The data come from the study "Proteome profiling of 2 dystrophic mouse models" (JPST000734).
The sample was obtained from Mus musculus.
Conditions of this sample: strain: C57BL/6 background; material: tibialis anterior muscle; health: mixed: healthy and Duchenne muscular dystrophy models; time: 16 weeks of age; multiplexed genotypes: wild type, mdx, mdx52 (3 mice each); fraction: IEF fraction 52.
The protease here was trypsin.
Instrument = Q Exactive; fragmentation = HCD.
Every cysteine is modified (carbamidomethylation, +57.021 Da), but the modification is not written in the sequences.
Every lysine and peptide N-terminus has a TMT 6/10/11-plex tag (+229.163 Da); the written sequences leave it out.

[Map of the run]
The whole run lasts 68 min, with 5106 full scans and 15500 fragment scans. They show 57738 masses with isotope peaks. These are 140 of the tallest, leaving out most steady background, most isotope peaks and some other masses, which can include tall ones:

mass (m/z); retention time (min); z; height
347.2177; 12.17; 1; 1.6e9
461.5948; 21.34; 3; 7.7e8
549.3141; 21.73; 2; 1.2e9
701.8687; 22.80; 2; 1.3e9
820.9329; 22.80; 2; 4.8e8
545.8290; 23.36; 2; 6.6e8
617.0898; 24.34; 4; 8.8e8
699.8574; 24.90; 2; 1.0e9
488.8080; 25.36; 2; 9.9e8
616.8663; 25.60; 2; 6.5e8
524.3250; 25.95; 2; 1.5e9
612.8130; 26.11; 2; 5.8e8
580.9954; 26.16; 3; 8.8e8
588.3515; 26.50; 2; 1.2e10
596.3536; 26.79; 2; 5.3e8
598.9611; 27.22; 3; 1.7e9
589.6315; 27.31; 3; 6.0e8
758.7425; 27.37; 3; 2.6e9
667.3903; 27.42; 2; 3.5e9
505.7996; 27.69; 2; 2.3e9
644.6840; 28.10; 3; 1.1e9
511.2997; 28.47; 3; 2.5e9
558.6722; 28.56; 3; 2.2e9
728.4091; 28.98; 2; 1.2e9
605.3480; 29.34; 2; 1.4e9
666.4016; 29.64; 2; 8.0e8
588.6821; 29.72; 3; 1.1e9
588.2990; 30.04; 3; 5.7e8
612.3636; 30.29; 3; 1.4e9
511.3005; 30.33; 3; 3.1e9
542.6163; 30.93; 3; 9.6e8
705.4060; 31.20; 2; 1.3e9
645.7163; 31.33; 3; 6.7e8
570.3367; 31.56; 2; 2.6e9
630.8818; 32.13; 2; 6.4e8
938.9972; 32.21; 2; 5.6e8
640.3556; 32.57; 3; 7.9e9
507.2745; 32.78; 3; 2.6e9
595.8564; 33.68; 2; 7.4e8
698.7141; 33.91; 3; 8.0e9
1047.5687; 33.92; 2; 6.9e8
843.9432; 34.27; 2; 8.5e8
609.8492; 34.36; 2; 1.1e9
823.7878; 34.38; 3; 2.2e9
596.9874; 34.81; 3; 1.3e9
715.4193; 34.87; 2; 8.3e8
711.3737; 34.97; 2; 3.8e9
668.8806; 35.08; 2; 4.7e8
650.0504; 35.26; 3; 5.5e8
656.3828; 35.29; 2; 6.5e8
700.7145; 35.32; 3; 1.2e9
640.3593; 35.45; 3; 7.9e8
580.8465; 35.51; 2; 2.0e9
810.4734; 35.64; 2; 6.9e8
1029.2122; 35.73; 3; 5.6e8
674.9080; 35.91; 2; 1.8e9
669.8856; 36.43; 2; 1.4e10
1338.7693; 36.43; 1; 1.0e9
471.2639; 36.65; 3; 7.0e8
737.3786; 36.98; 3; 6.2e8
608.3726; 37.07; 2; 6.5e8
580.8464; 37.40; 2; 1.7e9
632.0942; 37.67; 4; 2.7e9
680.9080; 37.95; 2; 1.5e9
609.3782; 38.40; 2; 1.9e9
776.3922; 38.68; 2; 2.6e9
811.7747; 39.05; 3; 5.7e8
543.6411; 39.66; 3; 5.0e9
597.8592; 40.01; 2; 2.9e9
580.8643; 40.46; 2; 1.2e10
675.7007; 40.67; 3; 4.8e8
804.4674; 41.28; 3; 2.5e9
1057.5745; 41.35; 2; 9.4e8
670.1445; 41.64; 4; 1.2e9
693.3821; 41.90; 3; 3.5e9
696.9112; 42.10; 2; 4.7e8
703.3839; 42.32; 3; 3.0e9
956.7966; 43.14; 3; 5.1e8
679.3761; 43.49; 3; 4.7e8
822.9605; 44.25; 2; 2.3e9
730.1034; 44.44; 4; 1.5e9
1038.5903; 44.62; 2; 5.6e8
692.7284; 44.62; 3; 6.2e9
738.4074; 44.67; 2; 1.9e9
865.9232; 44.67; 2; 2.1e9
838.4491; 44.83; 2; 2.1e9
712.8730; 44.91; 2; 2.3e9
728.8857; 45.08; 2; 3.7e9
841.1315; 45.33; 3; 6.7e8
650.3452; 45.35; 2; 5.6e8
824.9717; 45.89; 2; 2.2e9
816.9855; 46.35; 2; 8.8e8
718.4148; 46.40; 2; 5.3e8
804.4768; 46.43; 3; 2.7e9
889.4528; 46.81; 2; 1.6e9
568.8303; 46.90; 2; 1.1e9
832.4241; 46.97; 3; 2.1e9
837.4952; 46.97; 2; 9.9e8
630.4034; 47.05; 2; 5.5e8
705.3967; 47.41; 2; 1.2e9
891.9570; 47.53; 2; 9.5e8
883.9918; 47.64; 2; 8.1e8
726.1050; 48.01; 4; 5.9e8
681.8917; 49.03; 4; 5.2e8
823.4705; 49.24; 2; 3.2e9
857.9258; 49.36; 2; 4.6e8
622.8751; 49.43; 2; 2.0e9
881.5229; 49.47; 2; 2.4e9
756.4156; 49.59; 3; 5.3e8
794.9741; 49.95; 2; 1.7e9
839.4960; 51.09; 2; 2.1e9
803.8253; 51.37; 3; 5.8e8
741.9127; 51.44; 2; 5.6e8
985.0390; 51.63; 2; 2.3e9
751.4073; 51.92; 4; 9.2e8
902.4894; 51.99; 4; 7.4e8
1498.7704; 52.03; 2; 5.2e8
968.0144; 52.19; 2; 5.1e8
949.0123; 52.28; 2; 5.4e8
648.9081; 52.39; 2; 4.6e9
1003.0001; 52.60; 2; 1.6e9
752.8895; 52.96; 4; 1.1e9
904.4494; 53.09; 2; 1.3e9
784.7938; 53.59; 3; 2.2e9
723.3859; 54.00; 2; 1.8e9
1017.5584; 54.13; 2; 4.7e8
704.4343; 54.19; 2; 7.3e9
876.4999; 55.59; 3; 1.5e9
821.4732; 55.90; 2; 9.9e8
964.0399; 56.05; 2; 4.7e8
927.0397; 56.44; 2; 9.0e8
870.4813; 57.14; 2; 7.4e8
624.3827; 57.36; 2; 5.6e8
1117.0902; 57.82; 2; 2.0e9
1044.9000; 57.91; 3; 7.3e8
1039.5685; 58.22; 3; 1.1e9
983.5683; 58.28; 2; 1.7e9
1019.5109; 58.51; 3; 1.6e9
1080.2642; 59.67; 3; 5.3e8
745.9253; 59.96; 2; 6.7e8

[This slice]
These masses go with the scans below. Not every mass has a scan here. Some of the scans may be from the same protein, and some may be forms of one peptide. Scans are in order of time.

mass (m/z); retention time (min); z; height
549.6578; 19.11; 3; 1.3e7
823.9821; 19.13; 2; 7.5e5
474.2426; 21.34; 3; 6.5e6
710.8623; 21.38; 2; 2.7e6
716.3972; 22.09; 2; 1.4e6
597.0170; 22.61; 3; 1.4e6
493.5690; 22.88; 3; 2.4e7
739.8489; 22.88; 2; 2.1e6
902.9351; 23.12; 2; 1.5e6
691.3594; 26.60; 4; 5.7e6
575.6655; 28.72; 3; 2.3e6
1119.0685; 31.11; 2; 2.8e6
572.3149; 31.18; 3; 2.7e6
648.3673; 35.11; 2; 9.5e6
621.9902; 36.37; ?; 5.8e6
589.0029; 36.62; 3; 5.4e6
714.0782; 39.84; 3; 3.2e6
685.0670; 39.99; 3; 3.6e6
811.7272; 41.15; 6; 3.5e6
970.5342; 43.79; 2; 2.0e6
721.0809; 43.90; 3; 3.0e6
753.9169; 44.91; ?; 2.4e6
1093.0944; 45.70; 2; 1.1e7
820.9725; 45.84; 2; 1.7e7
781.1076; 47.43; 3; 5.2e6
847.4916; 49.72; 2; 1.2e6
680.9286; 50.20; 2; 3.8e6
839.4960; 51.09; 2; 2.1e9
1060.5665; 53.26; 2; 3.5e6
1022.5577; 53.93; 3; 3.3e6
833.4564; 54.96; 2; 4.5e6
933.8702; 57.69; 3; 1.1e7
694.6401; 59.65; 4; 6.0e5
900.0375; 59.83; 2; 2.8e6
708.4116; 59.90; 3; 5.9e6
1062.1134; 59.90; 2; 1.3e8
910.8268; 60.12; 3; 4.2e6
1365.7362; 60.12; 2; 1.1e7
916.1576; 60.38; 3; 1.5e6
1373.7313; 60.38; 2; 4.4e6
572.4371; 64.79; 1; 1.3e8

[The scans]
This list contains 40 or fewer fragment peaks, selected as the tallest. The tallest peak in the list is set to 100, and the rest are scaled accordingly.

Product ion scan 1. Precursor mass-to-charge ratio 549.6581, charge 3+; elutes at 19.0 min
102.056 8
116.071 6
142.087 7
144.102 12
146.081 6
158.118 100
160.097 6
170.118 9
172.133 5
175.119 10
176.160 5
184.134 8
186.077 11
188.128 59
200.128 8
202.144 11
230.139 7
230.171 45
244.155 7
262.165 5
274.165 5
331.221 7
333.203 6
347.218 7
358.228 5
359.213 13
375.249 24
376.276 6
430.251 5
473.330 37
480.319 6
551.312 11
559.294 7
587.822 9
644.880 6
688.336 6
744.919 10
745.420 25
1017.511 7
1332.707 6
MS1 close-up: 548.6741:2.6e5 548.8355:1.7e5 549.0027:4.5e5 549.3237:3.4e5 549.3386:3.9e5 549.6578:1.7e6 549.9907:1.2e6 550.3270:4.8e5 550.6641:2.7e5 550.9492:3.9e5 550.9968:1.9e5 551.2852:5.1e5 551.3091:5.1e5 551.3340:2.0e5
Peak annotations: [(376.28, "y1 +K"), (473.33, "y2 +P"), (480.32, "y4(2+) +KE"), (644.88, "y7(2+) +AEE"), (359.21, "b1 +E"), (430.25, "b2 +A"), (559.29, "b3 +E"), (688.34, "b4 +E"), (587.82, "b6(2+) +KE"), (331.22, "a1"), (102.06, "immonium E"), (230.17, "intact tag")]
Match: EAEEKEPK
Assignment confidence: 0.99

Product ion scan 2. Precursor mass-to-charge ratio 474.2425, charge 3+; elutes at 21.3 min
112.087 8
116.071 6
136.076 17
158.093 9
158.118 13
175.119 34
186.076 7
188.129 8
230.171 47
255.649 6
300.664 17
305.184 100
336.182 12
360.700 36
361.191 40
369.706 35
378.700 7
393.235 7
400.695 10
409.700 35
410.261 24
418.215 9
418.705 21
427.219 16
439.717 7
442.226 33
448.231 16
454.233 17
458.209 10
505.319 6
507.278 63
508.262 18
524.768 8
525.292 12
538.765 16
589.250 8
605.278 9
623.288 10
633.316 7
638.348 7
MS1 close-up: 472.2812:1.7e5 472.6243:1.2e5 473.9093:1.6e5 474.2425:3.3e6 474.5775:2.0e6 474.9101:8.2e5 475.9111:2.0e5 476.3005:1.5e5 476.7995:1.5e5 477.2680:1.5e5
Peak annotations: [(175.12, "y1 +R"), (393.24, "b1 +Y"), (508.26, "b2 +D"), (623.29, "b3 +D"), (158.09, "y1-NH3"), (448.23, "y5-H2O(2+)"), (605.28, "b3-H2O"), (112.09, "immonium R-NH3"), (136.08, "immonium Y"), (230.17, "intact tag")]
Match: YDDEVKR with a calcium ion in place of two protons (+37.947 Da); the site is not settled
Assignment confidence: 0.90

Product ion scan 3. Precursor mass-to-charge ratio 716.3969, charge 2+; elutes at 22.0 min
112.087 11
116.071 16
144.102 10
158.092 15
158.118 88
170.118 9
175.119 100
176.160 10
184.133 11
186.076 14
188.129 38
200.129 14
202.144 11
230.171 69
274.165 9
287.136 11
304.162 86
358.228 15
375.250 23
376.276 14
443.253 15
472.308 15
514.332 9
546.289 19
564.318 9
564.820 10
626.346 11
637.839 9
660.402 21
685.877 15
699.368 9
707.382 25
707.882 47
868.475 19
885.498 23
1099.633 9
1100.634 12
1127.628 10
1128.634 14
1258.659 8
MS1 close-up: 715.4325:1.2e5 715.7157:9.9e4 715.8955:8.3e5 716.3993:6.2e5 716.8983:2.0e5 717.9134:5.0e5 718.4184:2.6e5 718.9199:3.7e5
Peak annotations: [(175.12, "y1 +R"), (304.16, "y2 +E"), (546.29, "y4 +IE"), (358.23, "b1 +Q"), (514.33, "b2 +R"), (885.50, "b5 +ELE"), (443.25, "b5(2+)"), (1127.63, "b7 +IE"), (564.32, "b7(2+)"), (158.09, "y1-NH3"), (287.14, "y2-NH3"), (626.35, "b3-NH3"), (868.48, "b5-NH3"), (1099.63, "a7"), (707.38, "prec-NH3(2+)"), (112.09, "immonium R-NH3"), (230.17, "intact tag"), (564.82, "b7(2+) iso1"), (707.88, "prec-NH3(2+) iso1"), (1100.63, "a7 iso1"), (1128.63, "b7 iso1")]
Match: QRELEIEER as its M+1 isotope
Assignment confidence: 0.99

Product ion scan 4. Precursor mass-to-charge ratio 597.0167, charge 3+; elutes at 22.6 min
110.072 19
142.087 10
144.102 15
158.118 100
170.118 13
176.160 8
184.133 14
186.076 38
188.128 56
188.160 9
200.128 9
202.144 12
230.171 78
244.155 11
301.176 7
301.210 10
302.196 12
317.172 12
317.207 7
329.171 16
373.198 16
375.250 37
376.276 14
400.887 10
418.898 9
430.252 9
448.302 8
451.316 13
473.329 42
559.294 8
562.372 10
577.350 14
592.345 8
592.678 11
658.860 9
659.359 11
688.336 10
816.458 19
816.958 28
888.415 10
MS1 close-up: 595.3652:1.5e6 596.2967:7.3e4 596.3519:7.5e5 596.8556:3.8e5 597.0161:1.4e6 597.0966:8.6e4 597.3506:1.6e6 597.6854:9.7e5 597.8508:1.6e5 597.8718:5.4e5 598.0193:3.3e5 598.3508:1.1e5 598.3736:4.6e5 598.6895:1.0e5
Peak annotations: [(376.28, "y1 +K"), (473.33, "y2 +P"), (451.32, "y4(2+) +AK"), (301.21, "b1 +A"), (430.25, "b2 +E"), (559.29, "b3 +E"), (688.34, "b4 +E"), (888.42, "b6 +AE"), (658.86, "b8(2+) +AK"), (230.17, "intact tag"), (659.36, "b8(2+) iso1")]
Match: AEEEAEAKPK
Assignment confidence: 0.99

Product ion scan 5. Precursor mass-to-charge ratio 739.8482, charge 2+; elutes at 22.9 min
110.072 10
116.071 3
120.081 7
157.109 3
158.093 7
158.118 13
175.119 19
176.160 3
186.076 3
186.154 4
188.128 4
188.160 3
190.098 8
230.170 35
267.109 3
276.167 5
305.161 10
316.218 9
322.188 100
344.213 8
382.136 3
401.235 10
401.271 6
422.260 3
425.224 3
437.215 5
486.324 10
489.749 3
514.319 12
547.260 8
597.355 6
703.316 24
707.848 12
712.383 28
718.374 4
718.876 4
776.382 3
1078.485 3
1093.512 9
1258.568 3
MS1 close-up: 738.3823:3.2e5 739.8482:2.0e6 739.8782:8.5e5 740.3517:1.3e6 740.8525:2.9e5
Peak annotations: [(175.12, "y1 +R"), (322.19, "y2 +F"), (437.22, "y3 +D"), (703.32, "y5 +HE"), (344.21, "b1 +N"), (401.24, "b2 +G"), (514.32, "b3 +L"), (776.38, "b5 +M(+15.99)D"), (157.11, "y1-H2O"), (158.09, "y1-NH3"), (305.16, "y2-NH3"), (597.36, "b4-CH4SO"), (712.38, "b5-CH4SO"), (1093.51, "b8-CH4SO"), (316.22, "a1"), (486.32, "a3"), (707.85, "prec-CH4SO(2+)"), (267.11, "internal HE"), (382.14, "internal DHE"), (110.07, "immonium H"), (120.08, "immonium F"), (230.17, "intact tag")]
Match: NGLM(+15.99)DHEDFR
Assignment confidence: 0.99

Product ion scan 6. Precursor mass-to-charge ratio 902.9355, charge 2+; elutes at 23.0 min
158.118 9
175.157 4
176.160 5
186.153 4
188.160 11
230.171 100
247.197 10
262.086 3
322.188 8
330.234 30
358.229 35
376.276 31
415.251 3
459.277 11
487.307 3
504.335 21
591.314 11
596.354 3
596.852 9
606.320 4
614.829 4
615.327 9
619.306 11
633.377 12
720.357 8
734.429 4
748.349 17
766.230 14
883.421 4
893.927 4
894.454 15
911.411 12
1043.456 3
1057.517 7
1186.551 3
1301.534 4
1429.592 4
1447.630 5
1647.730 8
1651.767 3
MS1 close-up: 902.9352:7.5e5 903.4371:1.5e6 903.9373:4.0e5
Peak annotations: [(376.28, "y1 +K"), (504.34, "y2 +Q"), (633.38, "y3 +E"), (734.43, "y4 +T"), (894.45, "y5 +C"), (1057.52, "y6 +Y"), (1186.55, "y7 +E"), (1447.63, "y9 +TC"), (358.23, "b1 +Q"), (459.28, "b2 +T"), (619.31, "b3 +C"), (748.35, "b4 +E"), (911.41, "b5 +Y"), (1301.53, "b8 +CTE"), (1429.59, "b9 +Q"), (487.31, "y2-NH3"), (330.23, "a1"), (591.31, "a3"), (720.36, "a4"), (883.42, "a5"), (893.93, "prec-H2O(2+)"), (262.09, "internal TC"), (230.17, "intact tag")]
Match: QTCEYCTEQK
Assignment confidence: 0.99

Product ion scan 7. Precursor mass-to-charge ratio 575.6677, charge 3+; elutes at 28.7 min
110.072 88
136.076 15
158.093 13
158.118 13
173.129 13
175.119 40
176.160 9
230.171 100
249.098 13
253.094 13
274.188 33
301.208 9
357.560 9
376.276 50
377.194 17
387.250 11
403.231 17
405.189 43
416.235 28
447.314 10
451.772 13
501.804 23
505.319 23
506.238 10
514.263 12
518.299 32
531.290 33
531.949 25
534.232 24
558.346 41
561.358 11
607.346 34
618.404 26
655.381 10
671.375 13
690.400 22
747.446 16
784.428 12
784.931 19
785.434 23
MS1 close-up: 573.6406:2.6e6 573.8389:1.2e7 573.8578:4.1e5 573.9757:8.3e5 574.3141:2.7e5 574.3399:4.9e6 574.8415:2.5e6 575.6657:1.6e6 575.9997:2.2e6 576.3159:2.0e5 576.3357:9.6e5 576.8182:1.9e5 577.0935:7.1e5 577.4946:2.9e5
Peak annotations: [(376.28, "y1 +K"), (447.31, "y2 +A"), (561.36, "y3 +N"), (690.40, "y4 +E"), (655.38, "y7(2+) +KFD"), (301.21, "b1 +A"), (416.24, "b2 +D"), (387.25, "b3(2+) +K"), (518.30, "b5(2+) +FD"), (230.17, "intact tag")]
Match: ADKFDENAK
Assignment confidence: 0.99

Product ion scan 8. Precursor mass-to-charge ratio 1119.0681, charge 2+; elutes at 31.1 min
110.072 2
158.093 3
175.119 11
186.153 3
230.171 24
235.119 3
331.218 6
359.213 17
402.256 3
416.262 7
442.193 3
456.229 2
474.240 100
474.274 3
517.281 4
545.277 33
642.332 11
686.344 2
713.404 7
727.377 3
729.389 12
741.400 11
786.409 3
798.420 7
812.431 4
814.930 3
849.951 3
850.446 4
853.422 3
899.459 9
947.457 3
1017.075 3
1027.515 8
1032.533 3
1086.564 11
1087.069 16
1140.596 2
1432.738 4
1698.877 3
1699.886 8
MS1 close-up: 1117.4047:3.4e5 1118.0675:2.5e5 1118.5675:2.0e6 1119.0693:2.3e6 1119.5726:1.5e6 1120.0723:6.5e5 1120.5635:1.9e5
Peak annotations: [(175.12, "y1 +R"), (416.26, "y3 +QI"), (729.39, "y6 +PSE"), (359.21, "b1 +E"), (474.24, "b2 +D"), (545.28, "b3 +A"), (642.33, "b4 +P"), (741.40, "b5 +V"), (798.42, "b6 +G"), (1032.53, "b8 +PH"), (158.09, "y1-NH3"), (812.43, "y7-CH4SO"), (899.46, "y8-CH4SO"), (1027.52, "y9-CH4SO"), (1140.60, "y10-CH4SO"), (456.23, "b2-H2O"), (331.22, "a1"), (517.28, "a3"), (713.40, "a5"), (1086.56, "prec-CH4SO(2+)"), (235.12, "internal PH"), (442.19, "internal PSEQ"), (110.07, "immonium H"), (230.17, "intact tag"), (1087.07, "prec-CH4SO(2+) iso1")]
Match: EDAPVGPHLQSM(+15.99)PSEQIR as its M+1 isotope
Assignment confidence: 0.95

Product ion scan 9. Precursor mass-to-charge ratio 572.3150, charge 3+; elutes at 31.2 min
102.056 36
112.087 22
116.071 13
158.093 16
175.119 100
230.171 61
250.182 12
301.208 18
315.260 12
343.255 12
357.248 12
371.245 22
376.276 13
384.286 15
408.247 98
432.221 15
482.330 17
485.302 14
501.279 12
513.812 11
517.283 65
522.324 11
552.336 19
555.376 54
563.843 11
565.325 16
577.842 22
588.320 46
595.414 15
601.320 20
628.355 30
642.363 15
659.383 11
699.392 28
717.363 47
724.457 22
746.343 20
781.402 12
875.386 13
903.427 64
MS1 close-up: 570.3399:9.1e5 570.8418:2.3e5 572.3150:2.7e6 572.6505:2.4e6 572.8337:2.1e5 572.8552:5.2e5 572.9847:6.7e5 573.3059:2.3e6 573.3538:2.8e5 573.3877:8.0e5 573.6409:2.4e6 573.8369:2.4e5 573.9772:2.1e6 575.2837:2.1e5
Peak annotations: [(175.12, "y1 +R"), (432.22, "y3 +QE"), (746.34, "y6 +GQE"), (875.39, "y7 +E"), (343.26, "b1 +L"), (250.18, "b2(2+) +R"), (371.25, "b4(2+) +LE"), (485.30, "b6(2+) +VE"), (513.81, "b7(2+) +G"), (577.84, "b8(2+) +Q"), (642.36, "b9(2+) +E"), (158.09, "y1-NH3"), (482.33, "b2-NH3"), (595.41, "b3-NH3"), (724.46, "b4-NH3"), (315.26, "a1"), (102.06, "immonium E"), (112.09, "immonium R-NH3"), (230.17, "intact tag")]
Match: LRLEVEGQEQER
Assignment confidence: 0.99

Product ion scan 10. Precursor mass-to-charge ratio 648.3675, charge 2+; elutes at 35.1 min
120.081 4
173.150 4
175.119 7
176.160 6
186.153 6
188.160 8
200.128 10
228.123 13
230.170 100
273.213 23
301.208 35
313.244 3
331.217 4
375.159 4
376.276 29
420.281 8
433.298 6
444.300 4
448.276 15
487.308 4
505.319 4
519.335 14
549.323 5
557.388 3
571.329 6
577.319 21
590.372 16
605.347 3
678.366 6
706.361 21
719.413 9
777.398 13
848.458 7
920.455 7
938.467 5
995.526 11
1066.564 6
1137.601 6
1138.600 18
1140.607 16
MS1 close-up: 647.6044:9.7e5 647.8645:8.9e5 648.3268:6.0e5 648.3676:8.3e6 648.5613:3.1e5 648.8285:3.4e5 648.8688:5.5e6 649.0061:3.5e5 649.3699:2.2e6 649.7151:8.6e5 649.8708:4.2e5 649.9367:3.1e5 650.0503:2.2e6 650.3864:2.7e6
Peak annotations: [(376.28, "y1 +K"), (519.34, "y2 +E(+14.02)"), (590.37, "y3 +A"), (719.41, "y4 +E"), (848.46, "y5 +E"), (995.53, "y6 +F"), (301.21, "b1 +A"), (448.28, "b2 +F"), (577.32, "b3 +E"), (706.36, "b4 +E"), (777.40, "b5 +A"), (920.46, "b6 +E(+14.02)"), (273.21, "a1"), (420.28, "a2"), (549.32, "a3"), (678.37, "a4"), (120.08, "immonium F"), (230.17, "intact tag")]
Match: AFEEAE(+14.02)K
Assignment confidence: 0.90

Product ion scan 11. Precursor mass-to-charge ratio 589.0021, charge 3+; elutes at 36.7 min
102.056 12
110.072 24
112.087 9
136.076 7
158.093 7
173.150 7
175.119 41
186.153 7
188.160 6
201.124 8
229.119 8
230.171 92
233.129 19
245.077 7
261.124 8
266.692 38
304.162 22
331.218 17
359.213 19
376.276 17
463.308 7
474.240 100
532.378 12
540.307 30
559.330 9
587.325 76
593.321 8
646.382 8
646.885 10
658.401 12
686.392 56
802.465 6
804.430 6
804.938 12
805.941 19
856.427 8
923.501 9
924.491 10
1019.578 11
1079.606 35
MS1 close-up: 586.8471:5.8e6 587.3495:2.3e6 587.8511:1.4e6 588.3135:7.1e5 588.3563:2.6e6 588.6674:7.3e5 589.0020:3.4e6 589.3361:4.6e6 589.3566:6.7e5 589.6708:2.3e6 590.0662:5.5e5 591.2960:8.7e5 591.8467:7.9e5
Peak annotations: [(175.12, "y1 +R"), (532.38, "y2 +K"), (266.69, "y2(2+)"), (1079.61, "y7"), (540.31, "y7(2+)"), (646.38, "y9(2+) +LV"), (359.21, "b1 +E"), (474.24, "b2 +D"), (587.33, "b3 +L"), (686.39, "b4 +V"), (158.09, "y1-NH3"), (802.47, "y5-NH3"), (559.33, "a3"), (658.40, "a4"), (201.12, "internal DL-CO"), (229.12, "internal DL"), (233.13, "internal PY-CO"), (261.12, "internal PY"), (102.06, "immonium E"), (112.09, "immonium R-NH3"), (136.08, "immonium Y"), (230.17, "intact tag"), (646.89, "y9(2+) iso1")]
Match: EDLVPYTGEKR
Assignment confidence: 0.99

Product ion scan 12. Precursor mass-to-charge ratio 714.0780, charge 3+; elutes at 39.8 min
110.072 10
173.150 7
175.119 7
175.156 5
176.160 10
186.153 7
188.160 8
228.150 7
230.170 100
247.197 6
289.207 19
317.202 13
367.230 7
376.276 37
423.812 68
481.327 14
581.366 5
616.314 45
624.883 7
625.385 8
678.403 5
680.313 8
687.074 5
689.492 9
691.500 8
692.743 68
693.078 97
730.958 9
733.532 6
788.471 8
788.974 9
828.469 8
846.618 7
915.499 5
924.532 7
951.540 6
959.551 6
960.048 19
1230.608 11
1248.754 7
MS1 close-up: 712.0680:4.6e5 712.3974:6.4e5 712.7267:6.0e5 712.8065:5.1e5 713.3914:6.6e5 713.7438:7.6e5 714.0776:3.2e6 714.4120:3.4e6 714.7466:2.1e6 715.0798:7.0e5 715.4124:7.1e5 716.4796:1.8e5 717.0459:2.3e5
Peak annotations: [(376.28, "y1 +K"), (733.53, "y2 +K"), (846.62, "y3 +I"), (423.81, "y3(2+)"), (481.33, "y4(2+) +D"), (581.37, "y6(2+) +AE"), (1248.75, "y7 +S"), (624.88, "y7(2+)"), (730.96, "y9(2+) +VL"), (788.47, "y10(2+) +D"), (317.20, "b1 +S"), (680.31, "b4 +M(+15.99)TD"), (616.31, "b4-CH4SO"), (828.47, "b6-CH4SO"), (915.50, "b7-CH4SO"), (1230.61, "b10-CH4SO"), (289.21, "a1"), (692.74, "prec-CH4SO(3+)"), (230.17, "intact tag"), (625.39, "y7(2+) iso1"), (693.08, "prec-CH4SO(3+) iso1"), (788.97, "y10(2+) iso1")]
Match: SM(+15.99)TDVLSAEDIKK
Assignment confidence: 0.99

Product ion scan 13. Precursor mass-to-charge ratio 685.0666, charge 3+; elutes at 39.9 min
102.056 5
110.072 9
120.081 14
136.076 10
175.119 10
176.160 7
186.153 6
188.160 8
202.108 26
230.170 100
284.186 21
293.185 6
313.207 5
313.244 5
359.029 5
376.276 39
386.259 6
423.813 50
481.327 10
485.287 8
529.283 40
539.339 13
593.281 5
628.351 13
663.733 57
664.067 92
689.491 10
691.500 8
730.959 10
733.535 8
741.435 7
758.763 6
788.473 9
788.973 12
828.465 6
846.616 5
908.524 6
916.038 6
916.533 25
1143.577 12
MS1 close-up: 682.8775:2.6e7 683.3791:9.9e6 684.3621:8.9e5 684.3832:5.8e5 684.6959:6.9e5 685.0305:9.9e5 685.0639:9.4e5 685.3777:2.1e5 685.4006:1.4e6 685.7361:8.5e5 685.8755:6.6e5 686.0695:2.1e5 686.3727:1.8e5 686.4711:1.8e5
Relative to scan 12, this peptide measures about 87.03 Da lighter. Recurring here: scan 12's y1, y2, y3, y3(2+), y4(2+), y9(2+) and y10(2+). Moved by the same mass: that scan's b4 to 593.28 (b3 here).
Peak annotations: [(376.28, "y1 +K"), (733.54, "y2 +K"), (846.62, "y3 +I"), (423.81, "y3(2+)"), (481.33, "y4(2+) +D"), (730.96, "y9(2+)"), (788.47, "y10(2+) +D"), (593.28, "b3 +M(+15.99)TD"), (529.28, "b3-CH4SO"), (628.35, "b4-CH4SO"), (741.44, "b5-CH4SO"), (828.47, "b6-CH4SO"), (1143.58, "b9-CH4SO"), (663.73, "prec-CH4SO(3+)"), (102.06, "immonium E"), (230.17, "intact tag"), (664.07, "prec-CH4SO(3+) iso1"), (788.97, "y10(2+) iso1")]
Match: M(+15.99)TDVLSAEDIKK
Assignment confidence: 0.99

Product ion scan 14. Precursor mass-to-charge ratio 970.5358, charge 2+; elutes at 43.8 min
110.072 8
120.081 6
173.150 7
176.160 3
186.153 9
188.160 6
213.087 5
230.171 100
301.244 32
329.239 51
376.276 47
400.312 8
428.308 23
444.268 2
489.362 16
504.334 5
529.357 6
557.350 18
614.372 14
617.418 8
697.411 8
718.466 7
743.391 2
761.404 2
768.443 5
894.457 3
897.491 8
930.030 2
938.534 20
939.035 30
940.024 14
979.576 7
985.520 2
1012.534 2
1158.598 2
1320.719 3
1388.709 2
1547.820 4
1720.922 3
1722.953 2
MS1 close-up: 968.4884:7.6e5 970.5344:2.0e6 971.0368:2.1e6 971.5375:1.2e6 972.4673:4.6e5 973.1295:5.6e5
Peak annotations: [(376.28, "y1 +K"), (489.36, "y2 +I"), (617.42, "y3 +Q"), (718.47, "y4 +T"), (979.58, "y7 +GGF"), (329.24, "b1 +V"), (428.31, "b2 +V"), (557.35, "b3 +E"), (614.37, "b4 +G"), (761.40, "b5 +M(+15.99)"), (1547.82, "y13-CH4SO"), (697.41, "b5-CH4SO"), (743.39, "b5-H2O"), (768.44, "b6-CH4SO"), (897.49, "b7-CH4SO"), (1158.60, "b10-CH4SO"), (301.24, "a1"), (400.31, "a2"), (529.36, "a3"), (938.53, "prec-CH4SO(2+)"), (120.08, "immonium F"), (230.17, "intact tag"), (939.04, "prec-CH4SO(2+) iso1")]
Match: VVEGM(+15.99)AEGGFTQIK
Assignment confidence: 0.99

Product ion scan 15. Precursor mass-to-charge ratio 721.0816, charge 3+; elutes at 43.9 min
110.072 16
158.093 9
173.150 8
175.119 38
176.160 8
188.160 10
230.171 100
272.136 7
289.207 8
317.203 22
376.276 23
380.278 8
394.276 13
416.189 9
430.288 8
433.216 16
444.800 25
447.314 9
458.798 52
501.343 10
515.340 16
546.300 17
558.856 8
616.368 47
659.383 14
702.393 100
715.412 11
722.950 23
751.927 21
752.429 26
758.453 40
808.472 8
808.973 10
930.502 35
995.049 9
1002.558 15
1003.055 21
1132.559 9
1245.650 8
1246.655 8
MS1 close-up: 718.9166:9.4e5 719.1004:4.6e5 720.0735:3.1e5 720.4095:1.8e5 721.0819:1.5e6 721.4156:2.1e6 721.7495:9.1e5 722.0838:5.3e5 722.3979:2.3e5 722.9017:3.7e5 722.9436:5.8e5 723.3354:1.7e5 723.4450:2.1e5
Peak annotations: [(175.12, "y1 +R"), (433.22, "y4 +SGN"), (546.30, "y5 +I"), (659.38, "y6 +I"), (758.45, "y7 +V"), (930.50, "y9 +GD"), (1132.56, "y11 +SD"), (1245.65, "y12 +I"), (317.20, "b1 +S"), (430.29, "b2 +L"), (394.28, "b3(2+) +K"), (458.80, "b4(2+) +E"), (515.34, "b5(2+) +I"), (558.86, "b6(2+) +S"), (616.37, "b7(2+) +D"), (702.39, "b9(2+) +GD"), (751.93, "b10(2+) +V"), (808.47, "b11(2+) +I"), (158.09, "y1-NH3"), (272.14, "y2-NH3"), (416.19, "y4-NH3"), (289.21, "a1"), (230.17, "intact tag"), (752.43, "b10(2+) iso1"), (808.97, "b11(2+) iso1"), (1246.66, "y12 iso1")]
Match: SLKEISDGDVIISGNR
Assignment confidence: 0.99

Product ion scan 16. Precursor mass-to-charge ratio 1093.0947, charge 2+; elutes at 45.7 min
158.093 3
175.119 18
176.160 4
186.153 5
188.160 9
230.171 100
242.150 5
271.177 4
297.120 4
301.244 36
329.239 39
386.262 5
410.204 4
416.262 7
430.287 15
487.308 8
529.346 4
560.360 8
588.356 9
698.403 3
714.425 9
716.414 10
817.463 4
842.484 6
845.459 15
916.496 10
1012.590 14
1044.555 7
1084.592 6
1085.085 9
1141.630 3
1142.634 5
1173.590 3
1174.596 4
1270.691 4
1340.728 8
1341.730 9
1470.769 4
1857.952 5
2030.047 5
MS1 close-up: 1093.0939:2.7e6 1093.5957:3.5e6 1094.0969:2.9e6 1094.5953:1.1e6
Peak annotations: [(175.12, "y1 +R"), (416.26, "y4 +GAL"), (529.35, "y5 +L"), (714.43, "y7 +GQ"), (842.48, "y8 +Q"), (1012.59, "y10 +GL"), (1141.63, "y11 +E"), (1340.73, "y13 +AQ"), (329.24, "b1 +V"), (430.29, "b2 +T"), (487.31, "b3 +G"), (588.36, "b4 +T"), (716.41, "b5 +Q"), (845.46, "b6 +E"), (916.50, "b7 +A"), (1044.56, "b8 +Q"), (1173.59, "b9 +E"), (158.09, "y1-NH3"), (271.18, "y2-NH3"), (698.40, "b5-H2O"), (301.24, "a1"), (560.36, "a4"), (817.46, "a6"), (242.15, "internal LQ"), (230.17, "intact tag"), (1174.60, "b9 iso1"), (1341.73, "y13 iso1")]
Match: VTGTQEAQEGLQGQLGALR
Assignment confidence: 0.99

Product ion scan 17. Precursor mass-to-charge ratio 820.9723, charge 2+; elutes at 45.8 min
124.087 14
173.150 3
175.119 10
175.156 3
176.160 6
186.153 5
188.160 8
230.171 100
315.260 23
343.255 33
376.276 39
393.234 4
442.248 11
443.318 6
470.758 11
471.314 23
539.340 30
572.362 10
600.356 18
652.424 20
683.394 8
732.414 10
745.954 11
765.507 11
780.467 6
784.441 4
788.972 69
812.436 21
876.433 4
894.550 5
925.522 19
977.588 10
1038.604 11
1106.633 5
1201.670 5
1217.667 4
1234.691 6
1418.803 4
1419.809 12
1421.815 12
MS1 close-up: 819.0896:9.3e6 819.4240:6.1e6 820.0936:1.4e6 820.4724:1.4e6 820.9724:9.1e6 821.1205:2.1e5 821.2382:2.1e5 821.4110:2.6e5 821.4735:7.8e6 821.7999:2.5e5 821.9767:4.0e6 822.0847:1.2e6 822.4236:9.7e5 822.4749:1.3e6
Peak annotations: [(376.28, "y1 +K"), (539.34, "y2 +Y"), (652.42, "y3 +L"), (765.51, "y4 +I"), (894.55, "y5 +E"), (343.26, "b1 +L"), (471.31, "b2 +Q"), (600.36, "b3 +E"), (876.43, "b5 +M(+15.99)E"), (977.59, "y6-CH4SO"), (1106.63, "y7-CH4SO"), (1234.69, "y8-CH4SO"), (683.39, "b4-CH4SO"), (812.44, "b5-CH4SO"), (925.52, "b6-CH4SO"), (1038.60, "b7-CH4SO"), (1201.67, "b8-CH4SO"), (315.26, "a1"), (443.32, "a2"), (572.36, "a3"), (788.97, "prec-CH4SO(2+)"), (230.17, "intact tag")]
Match: LQEM(+15.99)EILYK
Assignment confidence: 0.99

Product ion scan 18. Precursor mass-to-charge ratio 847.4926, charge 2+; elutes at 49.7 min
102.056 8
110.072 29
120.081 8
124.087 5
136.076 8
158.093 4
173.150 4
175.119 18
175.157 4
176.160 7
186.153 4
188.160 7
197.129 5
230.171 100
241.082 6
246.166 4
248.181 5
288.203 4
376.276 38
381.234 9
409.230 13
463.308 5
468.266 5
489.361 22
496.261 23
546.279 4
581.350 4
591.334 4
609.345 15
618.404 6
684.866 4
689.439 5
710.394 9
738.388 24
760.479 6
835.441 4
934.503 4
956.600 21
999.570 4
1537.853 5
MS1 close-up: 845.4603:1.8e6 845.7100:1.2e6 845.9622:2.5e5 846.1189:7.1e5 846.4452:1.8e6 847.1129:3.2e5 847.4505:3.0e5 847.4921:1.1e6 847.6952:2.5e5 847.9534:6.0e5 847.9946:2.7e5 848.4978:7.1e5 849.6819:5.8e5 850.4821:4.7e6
Peak annotations: no ion series assigned
Match: unknown

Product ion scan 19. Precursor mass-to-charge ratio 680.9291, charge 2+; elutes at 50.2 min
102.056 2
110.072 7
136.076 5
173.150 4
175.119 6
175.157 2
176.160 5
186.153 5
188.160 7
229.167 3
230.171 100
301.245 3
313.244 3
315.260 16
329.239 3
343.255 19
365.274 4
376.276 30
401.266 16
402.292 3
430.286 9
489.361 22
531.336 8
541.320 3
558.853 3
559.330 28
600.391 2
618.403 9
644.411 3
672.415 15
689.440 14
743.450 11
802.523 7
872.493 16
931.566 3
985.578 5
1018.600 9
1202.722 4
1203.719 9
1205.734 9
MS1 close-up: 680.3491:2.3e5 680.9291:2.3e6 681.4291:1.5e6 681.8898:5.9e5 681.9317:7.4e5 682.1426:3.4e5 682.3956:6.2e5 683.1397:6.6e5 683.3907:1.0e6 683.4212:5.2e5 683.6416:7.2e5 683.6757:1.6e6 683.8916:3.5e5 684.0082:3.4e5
Peak annotations: [(376.28, "y1 +K"), (489.36, "y2 +L"), (618.40, "y3 +E"), (689.44, "y4 +A"), (802.52, "y5 +I"), (931.57, "y6 +E"), (1018.60, "y7 +S"), (343.26, "b1 +L"), (430.29, "b2 +S"), (559.33, "b3 +E"), (672.42, "b4 +I"), (743.45, "b5 +A"), (872.49, "b6 +E"), (985.58, "b7 +L"), (600.39, "y3-H2O"), (541.32, "b3-H2O"), (315.26, "a1"), (402.29, "a2"), (531.34, "a3"), (102.06, "immonium E"), (230.17, "intact tag")]
Match: LSEIAELK
Assignment confidence: 0.99

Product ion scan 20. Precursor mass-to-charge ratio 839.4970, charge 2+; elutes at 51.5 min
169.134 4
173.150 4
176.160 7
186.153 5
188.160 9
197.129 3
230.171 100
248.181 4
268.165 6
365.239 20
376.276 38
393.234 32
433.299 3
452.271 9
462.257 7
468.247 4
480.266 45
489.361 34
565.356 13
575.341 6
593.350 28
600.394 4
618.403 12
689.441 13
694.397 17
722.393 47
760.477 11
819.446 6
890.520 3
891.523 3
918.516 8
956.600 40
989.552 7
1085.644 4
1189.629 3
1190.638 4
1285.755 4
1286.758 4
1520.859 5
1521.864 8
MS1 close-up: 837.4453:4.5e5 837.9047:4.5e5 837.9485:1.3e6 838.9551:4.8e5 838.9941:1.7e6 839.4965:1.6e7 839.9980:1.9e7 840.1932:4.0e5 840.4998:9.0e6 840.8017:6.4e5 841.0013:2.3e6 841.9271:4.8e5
Peak annotations: [(376.28, "y1 +K"), (489.36, "y2 +L"), (618.40, "y3 +E"), (689.44, "y4 +A"), (760.48, "y5 +A"), (956.60, "y7 +PV"), (1085.64, "y8 +E"), (1285.76, "y10 +SL"), (393.23, "b1 +Y"), (480.27, "b2 +S"), (593.35, "b3 +L"), (722.39, "b4 +E"), (819.45, "b5 +P"), (918.52, "b6 +V"), (989.55, "b7 +A"), (1189.63, "b9 +AE"), (600.39, "y3-H2O"), (462.26, "b2-H2O"), (575.34, "b3-H2O"), (365.24, "a1"), (452.27, "a2"), (565.36, "a3"), (694.40, "a4"), (890.52, "a6"), (169.13, "internal PV-CO"), (197.13, "internal PV"), (268.17, "internal PVA"), (468.25, "internal PVAAE"), (230.17, "intact tag"), (891.52, "a6 iso1"), (1190.64, "b9 iso1"), (1286.76, "y10 iso1")]
Match: YSLEPVAAELK
Assignment confidence: 0.99

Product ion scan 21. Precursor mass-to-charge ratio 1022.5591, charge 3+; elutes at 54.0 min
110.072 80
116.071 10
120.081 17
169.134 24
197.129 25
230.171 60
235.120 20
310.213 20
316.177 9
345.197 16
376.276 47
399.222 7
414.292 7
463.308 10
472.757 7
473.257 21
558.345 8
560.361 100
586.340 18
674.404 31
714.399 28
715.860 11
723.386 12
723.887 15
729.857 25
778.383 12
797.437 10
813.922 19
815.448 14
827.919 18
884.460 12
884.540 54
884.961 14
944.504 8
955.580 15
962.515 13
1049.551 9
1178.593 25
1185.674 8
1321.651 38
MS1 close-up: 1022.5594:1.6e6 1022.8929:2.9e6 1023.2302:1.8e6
Peak annotations: [(376.28, "y1 +K"), (463.31, "y2 +S"), (560.36, "y3 +P"), (674.40, "y4 +N"), (884.54, "y6 +PL"), (955.58, "y7 +A"), (1185.67, "y9 +TE"), (345.20, "b1 +D"), (473.26, "b2 +Q"), (586.34, "b3 +L"), (714.40, "b4 +Q"), (815.45, "b5 +T"), (962.52, "b6 +F"), (1049.55, "b7 +S"), (1178.59, "b8 +E"), (1321.65, "b9 +E(+14.02)"), (729.86, "b10(2+) +H"), (778.38, "b11(2+) +P"), (827.92, "b12(2+) +V"), (884.46, "b13(2+) +L"), (797.44, "b5-H2O"), (944.50, "b6-H2O"), (558.35, "a3"), (169.13, "internal PV-CO"), (197.13, "internal PV"), (235.12, "internal HP"), (310.21, "internal PVL"), (110.07, "immonium H"), (120.08, "immonium F"), (230.17, "intact tag"), (884.96, "b13(2+) iso1")]
Match: DQLQTFSEE(+14.02)HPVLLTEAPLNPSK
Assignment confidence: 0.85
Alternatives: none of these (0.15)

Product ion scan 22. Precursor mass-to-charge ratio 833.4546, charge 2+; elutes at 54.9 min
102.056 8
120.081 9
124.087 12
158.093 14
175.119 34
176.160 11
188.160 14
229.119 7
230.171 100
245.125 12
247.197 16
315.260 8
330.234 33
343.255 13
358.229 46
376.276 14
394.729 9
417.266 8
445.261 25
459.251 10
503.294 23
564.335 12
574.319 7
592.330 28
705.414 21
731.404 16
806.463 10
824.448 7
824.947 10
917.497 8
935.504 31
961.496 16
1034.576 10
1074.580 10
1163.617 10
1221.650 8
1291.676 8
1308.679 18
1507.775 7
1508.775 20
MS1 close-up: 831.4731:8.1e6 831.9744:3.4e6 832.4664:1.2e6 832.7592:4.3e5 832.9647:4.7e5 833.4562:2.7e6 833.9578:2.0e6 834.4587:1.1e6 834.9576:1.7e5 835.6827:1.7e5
Peak annotations: [(175.12, "y1 +R"), (503.29, "y4 +QLS"), (731.40, "y6 +VE"), (961.50, "y8 +TE"), (1074.58, "y9 +L"), (1221.65, "y10 +F"), (1308.68, "y11 +S"), (358.23, "b1 +Q"), (445.26, "b2 +S"), (592.33, "b3 +F"), (705.41, "b4 +L"), (806.46, "b5 +T"), (935.50, "b6 +E"), (1034.58, "b7 +V"), (1163.62, "b8 +E"), (1291.68, "b9 +Q"), (158.09, "y1-NH3"), (245.13, "y2-NH3"), (574.32, "b3-H2O"), (917.50, "b6-H2O"), (330.23, "a1"), (417.27, "a2"), (564.34, "a3"), (824.45, "prec-H2O(2+)"), (824.95, "prec-NH3(2+)"), (229.12, "internal EV"), (102.06, "immonium E"), (120.08, "immonium F"), (230.17, "intact tag")]
Match: QSFLTEVEQLSR
Assignment confidence: 0.99

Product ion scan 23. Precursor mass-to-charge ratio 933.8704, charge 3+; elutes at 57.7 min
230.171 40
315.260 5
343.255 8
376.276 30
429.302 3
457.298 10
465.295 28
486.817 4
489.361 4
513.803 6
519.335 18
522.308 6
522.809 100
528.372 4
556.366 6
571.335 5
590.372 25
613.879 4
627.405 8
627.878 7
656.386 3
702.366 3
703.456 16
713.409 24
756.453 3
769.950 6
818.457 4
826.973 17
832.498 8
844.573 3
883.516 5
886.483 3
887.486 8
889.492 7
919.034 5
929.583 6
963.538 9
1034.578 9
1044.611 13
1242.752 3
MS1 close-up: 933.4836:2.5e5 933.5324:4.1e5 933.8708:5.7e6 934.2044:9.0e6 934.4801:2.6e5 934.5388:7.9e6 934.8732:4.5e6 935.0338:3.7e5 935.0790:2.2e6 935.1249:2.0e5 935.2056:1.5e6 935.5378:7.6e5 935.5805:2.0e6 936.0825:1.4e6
Peak annotations: [(376.28, "y1 +K"), (519.34, "y2 +E(+14.02)"), (590.37, "y3 +A"), (703.46, "y4 +I"), (832.50, "y5 +E"), (963.54, "y6 +M"), (1034.58, "y7 +A"), (343.26, "b1 +L"), (457.30, "b2 +N"), (929.58, "b4 +KD"), (465.30, "b4(2+)"), (1044.61, "b5 +D"), (522.81, "b5(2+)"), (571.34, "b6(2+) +P"), (627.88, "b7(2+) +I"), (656.39, "b8(2+) +G"), (713.41, "b9(2+) +N"), (769.95, "b10(2+) +I"), (826.97, "b11(2+) +N"), (883.52, "b12(2+) +L"), (919.03, "b13(2+) +A"), (513.80, "b5-H2O(2+)"), (818.46, "b11-NH3(2+)"), (315.26, "a1"), (429.30, "a2"), (702.37, "internal NKDD"), (230.17, "intact tag")]
Match: LNKDDPIGNINLAMEIAE(+14.02)K
Assignment confidence: 0.90

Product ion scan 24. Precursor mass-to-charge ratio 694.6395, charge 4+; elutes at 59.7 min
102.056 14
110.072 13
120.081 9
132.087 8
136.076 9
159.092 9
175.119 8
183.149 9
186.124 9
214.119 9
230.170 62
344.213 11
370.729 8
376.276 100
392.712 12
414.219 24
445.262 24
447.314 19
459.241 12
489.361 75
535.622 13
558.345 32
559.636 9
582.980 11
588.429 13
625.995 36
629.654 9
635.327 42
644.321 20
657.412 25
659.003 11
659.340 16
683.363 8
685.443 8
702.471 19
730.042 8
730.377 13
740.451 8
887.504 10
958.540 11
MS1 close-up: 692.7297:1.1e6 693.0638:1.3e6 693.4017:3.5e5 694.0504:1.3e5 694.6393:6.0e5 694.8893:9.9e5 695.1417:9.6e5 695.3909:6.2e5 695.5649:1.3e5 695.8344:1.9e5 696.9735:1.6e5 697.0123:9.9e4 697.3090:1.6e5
Peak annotations: [(376.28, "y1 +K"), (489.36, "y2 +I"), (588.43, "y3 +V"), (702.47, "y4 +N"), (344.21, "b1 +N"), (445.26, "b2 +T"), (558.35, "b3 +L"), (657.41, "b4 +V"), (887.50, "b6 +TE"), (958.54, "b7 +A"), (685.44, "y4-NH3"), (740.45, "b5-H2O"), (186.12, "internal VN-CO"), (214.12, "internal VN"), (102.06, "immonium E"), (230.17, "intact tag")]
Match: NTLVTEAVQAPQLAAEAVNVIK plus a calcium ion in place of two protons (+37.947 Da), site not determined
Assignment confidence: 0.40
Alternatives: none of these (0.60)

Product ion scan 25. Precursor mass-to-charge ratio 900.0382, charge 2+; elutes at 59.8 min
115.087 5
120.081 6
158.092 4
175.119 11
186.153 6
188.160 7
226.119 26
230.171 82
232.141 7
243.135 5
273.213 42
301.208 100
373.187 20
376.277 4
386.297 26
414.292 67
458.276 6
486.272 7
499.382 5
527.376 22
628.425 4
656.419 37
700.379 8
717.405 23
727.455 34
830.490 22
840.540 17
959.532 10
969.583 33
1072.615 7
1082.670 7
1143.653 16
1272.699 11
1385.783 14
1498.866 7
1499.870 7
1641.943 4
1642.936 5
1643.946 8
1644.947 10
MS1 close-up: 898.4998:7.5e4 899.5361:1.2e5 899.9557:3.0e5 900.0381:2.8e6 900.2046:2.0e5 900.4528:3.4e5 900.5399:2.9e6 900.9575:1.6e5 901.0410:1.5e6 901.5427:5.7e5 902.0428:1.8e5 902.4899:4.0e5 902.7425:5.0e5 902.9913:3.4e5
Peak annotations: [(175.12, "y1 +R"), (232.14, "y2 +G"), (717.41, "y6"), (830.49, "y7 +I"), (959.53, "y8 +E"), (1072.62, "y9 +I"), (1143.65, "y10 +A"), (1272.70, "y11 +E"), (1385.78, "y12 +I"), (1498.87, "y13 +I"), (301.21, "b1 +A"), (414.29, "b2 +I"), (527.38, "b3 +I"), (656.42, "b4 +E"), (727.46, "b5 +A"), (840.54, "b6 +I"), (969.58, "b7 +E"), (1082.67, "b8 +I"), (158.09, "y1-NH3"), (700.38, "y6-NH3"), (273.21, "a1"), (386.30, "a2"), (499.38, "a3"), (628.43, "a4"), (226.12, "internal PQ"), (243.14, "internal IE"), (373.19, "internal PQF"), (486.27, "internal IPQF"), (120.08, "immonium F"), (230.17, "intact tag"), (1499.87, "y13 iso1")]
Match: AIIEAIEIPQFIGR
Assignment confidence: 0.99

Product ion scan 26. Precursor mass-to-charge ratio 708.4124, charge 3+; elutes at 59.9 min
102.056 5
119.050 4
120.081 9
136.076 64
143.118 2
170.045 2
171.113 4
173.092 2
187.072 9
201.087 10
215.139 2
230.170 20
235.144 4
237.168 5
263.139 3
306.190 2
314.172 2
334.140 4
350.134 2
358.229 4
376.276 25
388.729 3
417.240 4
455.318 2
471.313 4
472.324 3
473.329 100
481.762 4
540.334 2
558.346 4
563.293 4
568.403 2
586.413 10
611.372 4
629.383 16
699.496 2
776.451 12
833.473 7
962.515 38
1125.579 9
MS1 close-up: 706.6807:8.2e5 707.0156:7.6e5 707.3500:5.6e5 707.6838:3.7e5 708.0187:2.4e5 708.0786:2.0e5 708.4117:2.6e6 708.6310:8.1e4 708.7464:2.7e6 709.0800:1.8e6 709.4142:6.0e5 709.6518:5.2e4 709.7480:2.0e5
Peak annotations: [(376.28, "y1 +K"), (473.33, "y2 +P"), (237.17, "y2(2+)"), (586.41, "y3 +L"), (699.50, "y4 +I"), (358.23, "b1 +Q"), (471.31, "b2 +L"), (558.35, "b3 +S"), (629.38, "b4 +A"), (776.45, "b5 +F"), (833.47, "b6 +G"), (962.52, "b7 +E"), (1125.58, "b8 +Y"), (455.32, "y2-H2O"), (568.40, "y3-H2O"), (540.33, "b3-H2O"), (611.37, "b4-H2O"), (143.12, "internal VA-CO"), (171.11, "internal VA"), (173.09, "internal AE-CO"), (187.07, "internal GE"), (201.09, "internal AE"), (235.14, "internal YV-CO"), (263.14, "internal YV"), (314.17, "internal AEI"), (334.14, "internal FGE"), (350.13, "internal GEY"), (102.06, "immonium E"), (120.08, "immonium F"), (136.08, "immonium Y"), (230.17, "intact tag")]
Match: QLSAFGEYVAEILPK
Assignment confidence: 0.99

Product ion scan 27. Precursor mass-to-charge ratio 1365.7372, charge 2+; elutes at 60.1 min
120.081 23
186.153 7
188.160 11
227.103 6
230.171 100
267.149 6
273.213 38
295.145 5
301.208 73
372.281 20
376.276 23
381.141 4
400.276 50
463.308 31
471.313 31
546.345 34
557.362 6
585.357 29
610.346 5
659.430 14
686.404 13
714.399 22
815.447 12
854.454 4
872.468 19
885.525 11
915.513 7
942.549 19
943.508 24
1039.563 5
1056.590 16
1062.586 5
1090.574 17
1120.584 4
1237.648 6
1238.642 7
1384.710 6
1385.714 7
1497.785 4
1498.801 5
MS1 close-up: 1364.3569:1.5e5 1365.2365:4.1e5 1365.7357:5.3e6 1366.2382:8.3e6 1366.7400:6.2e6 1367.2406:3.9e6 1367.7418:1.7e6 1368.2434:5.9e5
Peak annotations: [(376.28, "y1 +K"), (463.31, "y2 +S"), (610.35, "y3 +M(+15.99)"), (1120.58, "y8"), (301.21, "b1 +A"), (400.28, "b2 +V"), (471.31, "b3 +A"), (585.36, "b4 +N"), (714.40, "b5 +E"), (815.45, "b6 +T"), (872.47, "b7 +G"), (943.51, "b8 +A"), (1090.57, "b9 +F"), (1237.65, "b10 +F"), (1384.71, "b11 +F"), (1497.79, "b12 +L"), (546.35, "y3-CH4SO"), (659.43, "y4-CH4SO"), (885.53, "y6-CH4SO"), (942.55, "y7-CH4SO"), (1056.59, "y8-CH4SO"), (854.45, "b7-H2O"), (273.21, "a1"), (372.28, "a2"), (557.36, "a4"), (686.40, "a5"), (915.51, "a8"), (1062.59, "a9"), (227.10, "internal PE"), (267.15, "internal FF-CO"), (295.15, "internal FF"), (120.08, "immonium F"), (230.17, "intact tag"), (1238.64, "b10 iso1"), (1385.71, "b11 iso1"), (1498.80, "b12 iso1")]
Match: AVANETGAFFFLINGPEIM(+15.99)SK
Assignment confidence: 0.99

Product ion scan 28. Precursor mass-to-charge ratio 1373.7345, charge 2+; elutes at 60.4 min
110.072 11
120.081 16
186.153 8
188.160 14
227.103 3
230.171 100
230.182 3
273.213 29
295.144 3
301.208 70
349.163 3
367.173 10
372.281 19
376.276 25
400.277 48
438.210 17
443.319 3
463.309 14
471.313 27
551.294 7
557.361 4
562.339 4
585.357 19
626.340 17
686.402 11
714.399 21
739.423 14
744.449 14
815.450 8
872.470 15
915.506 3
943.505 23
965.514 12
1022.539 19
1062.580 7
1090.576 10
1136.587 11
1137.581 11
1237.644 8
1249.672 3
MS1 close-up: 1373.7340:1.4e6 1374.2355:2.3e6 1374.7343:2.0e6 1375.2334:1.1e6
Against scan 27, this peptide measures about 15.99 Da heavier. Shared peaks include scan 27's b5, b6, b7, b8, b9, b10, y1 and y2. Moved by the same mass: scan 27's y3 to 626.34, y8 to 1136.59.
Peak annotations: [(376.28, "y1 +K"), (463.31, "y2 +S"), (626.34, "y3 +M(+31.99)"), (739.42, "y4 +I"), (965.51, "y6 +PE"), (1022.54, "y7 +G"), (1136.59, "y8 +N"), (1249.67, "y9 +I"), (301.21, "b1 +A"), (400.28, "b2 +V"), (471.31, "b3 +A"), (585.36, "b4 +N"), (714.40, "b5 +E"), (815.45, "b6 +T"), (872.47, "b7 +G"), (943.51, "b8 +A"), (1090.58, "b9 +F"), (1237.64, "b10 +F"), (273.21, "a1"), (372.28, "a2"), (443.32, "a3"), (557.36, "a4"), (686.40, "a5"), (915.51, "a8"), (1062.58, "a9"), (227.10, "internal PE"), (295.14, "internal FF"), (120.08, "immonium F"), (230.17, "intact tag"), (1137.58, "y8 iso1")]
Match: AVANETGAFFFLINGPEIM(+31.99)SK
Assignment confidence: 0.90

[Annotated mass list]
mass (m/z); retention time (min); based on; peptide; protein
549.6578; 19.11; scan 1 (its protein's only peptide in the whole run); EAEEKEPK; Glg1 (rests on one peptide)
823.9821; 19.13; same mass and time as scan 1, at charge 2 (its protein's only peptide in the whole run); EAEEKEPK; Glg1 (rests on one peptide)
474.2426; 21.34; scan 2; YDDEVKR, carrying a calcium ion in place of two protons (+37.947 Da) at an undetermined site; Ndufs3
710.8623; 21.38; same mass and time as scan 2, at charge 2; YDDEVKR and a calcium ion in place of two protons (+37.947 Da), position not fixed by the fragments; Ndufs3
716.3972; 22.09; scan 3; QRELEIEER as its M+1 isotope; Eif3a
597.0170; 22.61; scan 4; AEEEAEAKPK; Ddx23
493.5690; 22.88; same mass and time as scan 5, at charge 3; NGLM(+15.99)DHEDFR; Actn2
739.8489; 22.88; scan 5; NGLM(+15.99)DHEDFR; Actn2
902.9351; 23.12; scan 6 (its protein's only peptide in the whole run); QTCEYCTEQK; Pla2g4e (rests on one peptide)
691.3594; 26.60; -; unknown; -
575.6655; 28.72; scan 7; ADKFDENAK; Pgk1
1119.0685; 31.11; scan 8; EDAPVGPHLQSM(+15.99)PSEQIR as its M+1 isotope; Eif3a
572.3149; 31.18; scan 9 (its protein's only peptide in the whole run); LRLEVEGQEQER; Cald1 (rests on one peptide)
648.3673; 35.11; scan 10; AFEEAE(+14.02)K; Vcp
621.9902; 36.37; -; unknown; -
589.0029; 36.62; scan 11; EDLVPYTGEKR; Tmod1
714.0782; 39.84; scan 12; SM(+15.99)TDVLSAEDIKK; Pvalb
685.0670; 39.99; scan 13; M(+15.99)TDVLSAEDIKK; Pvalb
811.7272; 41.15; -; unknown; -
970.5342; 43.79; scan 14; VVEGM(+15.99)AEGGFTQIK; Egflam (or a close relative)
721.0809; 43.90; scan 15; SLKEISDGDVIISGNR; Egfr
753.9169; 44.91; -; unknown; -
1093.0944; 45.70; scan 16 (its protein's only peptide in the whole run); VTGTQEAQEGLQGQLGALR; Myoc (rests on one peptide)
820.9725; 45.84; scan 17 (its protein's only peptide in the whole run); LQEM(+15.99)EILYK; Kif1b (rests on one peptide)
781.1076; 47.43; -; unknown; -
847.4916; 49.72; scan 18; unknown; -
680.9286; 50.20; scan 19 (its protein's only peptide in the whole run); LSEIAELK; Spta1 (rests on one peptide)
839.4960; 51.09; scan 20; YSLEPVAAELK; Pgk1
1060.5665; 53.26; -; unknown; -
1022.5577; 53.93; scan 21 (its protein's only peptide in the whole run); DQLQTFSEE(+14.02)HPVLLTEAPLNPSK; Actr1b (rests on one peptide)
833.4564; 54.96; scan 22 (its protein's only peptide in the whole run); QSFLTEVEQLSR; Irak1 (rests on one peptide)
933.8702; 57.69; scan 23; LNKDDPIGNINLAMEIAE(+14.02)K; Actn2
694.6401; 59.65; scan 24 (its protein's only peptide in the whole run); NTLVTEAVQAPQLAAEAVNVIK and a calcium ion in place of two protons (+37.947 Da), position not fixed by the fragments (only a guess); Dkc1, if the peptide is right (rests on one peptide)
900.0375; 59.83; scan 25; AIIEAIEIPQFIGR; Egflam
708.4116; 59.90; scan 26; QLSAFGEYVAEILPK; Ndufs3
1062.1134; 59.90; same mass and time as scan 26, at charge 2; QLSAFGEYVAEILPK; Ndufs3
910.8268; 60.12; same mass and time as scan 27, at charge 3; AVANETGAFFFLINGPEIM(+15.99)SK; Vcp
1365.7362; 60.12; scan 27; AVANETGAFFFLINGPEIM(+15.99)SK; Vcp
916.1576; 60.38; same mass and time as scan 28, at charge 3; AVANETGAFFFLINGPEIM(+31.99)SK; Vcp
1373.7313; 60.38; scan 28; AVANETGAFFFLINGPEIM(+31.99)SK; Vcp
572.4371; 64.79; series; likely an ethoxylated polymer, in a series 44.026 Da apart in neutral mass; -

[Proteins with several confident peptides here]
- Scans 2 and 26: 2 peptides of NADH dehydrogenase [ubiquinone] iron-sulfur protein 3, mitochondrial (Ndufs3, Q9DCT2). These scans cover residues 56-70 and 211-217 of its 263 residues.
- Scans 3 and 8: 2 peptides of Eukaryotic translation initiation factor 3 subunit A (Eif3a, P23116). These scans cover residues 503-520 and 860-868 of its 1344 residues.
- Scans 5 and 23: 2 peptides of Alpha-actinin-2 (Actn2, Q9JI91). These scans cover residues 203-221 and 770-779 of its 894 residues.
- Scans 7 and 20: 2 peptides of Phosphoglycerate kinase 1 (Pgk1, P09411). These scans cover residues 76-86 and 289-297 of its 417 residues.
- Scans 10, 27 and 28: 2 peptides of Transitional endoplasmic reticulum ATPase (Vcp, Q01853). These scans cover residues 257-277 and 289-295 of its 806 residues.
- Scans 12 and 13: 2 peptides of Parvalbumin alpha (Pvalb, P32848). These scans cover residues 2-14 of its 110 residues.
- Scans 14 and 25: 2 peptides of Isoform 2 of Pikachurin (Egflam, Q4VBE4-2). These scans cover residues 716-729 and 822-835 of its 1009 residues. 1 of the peptides could also come from a close relative.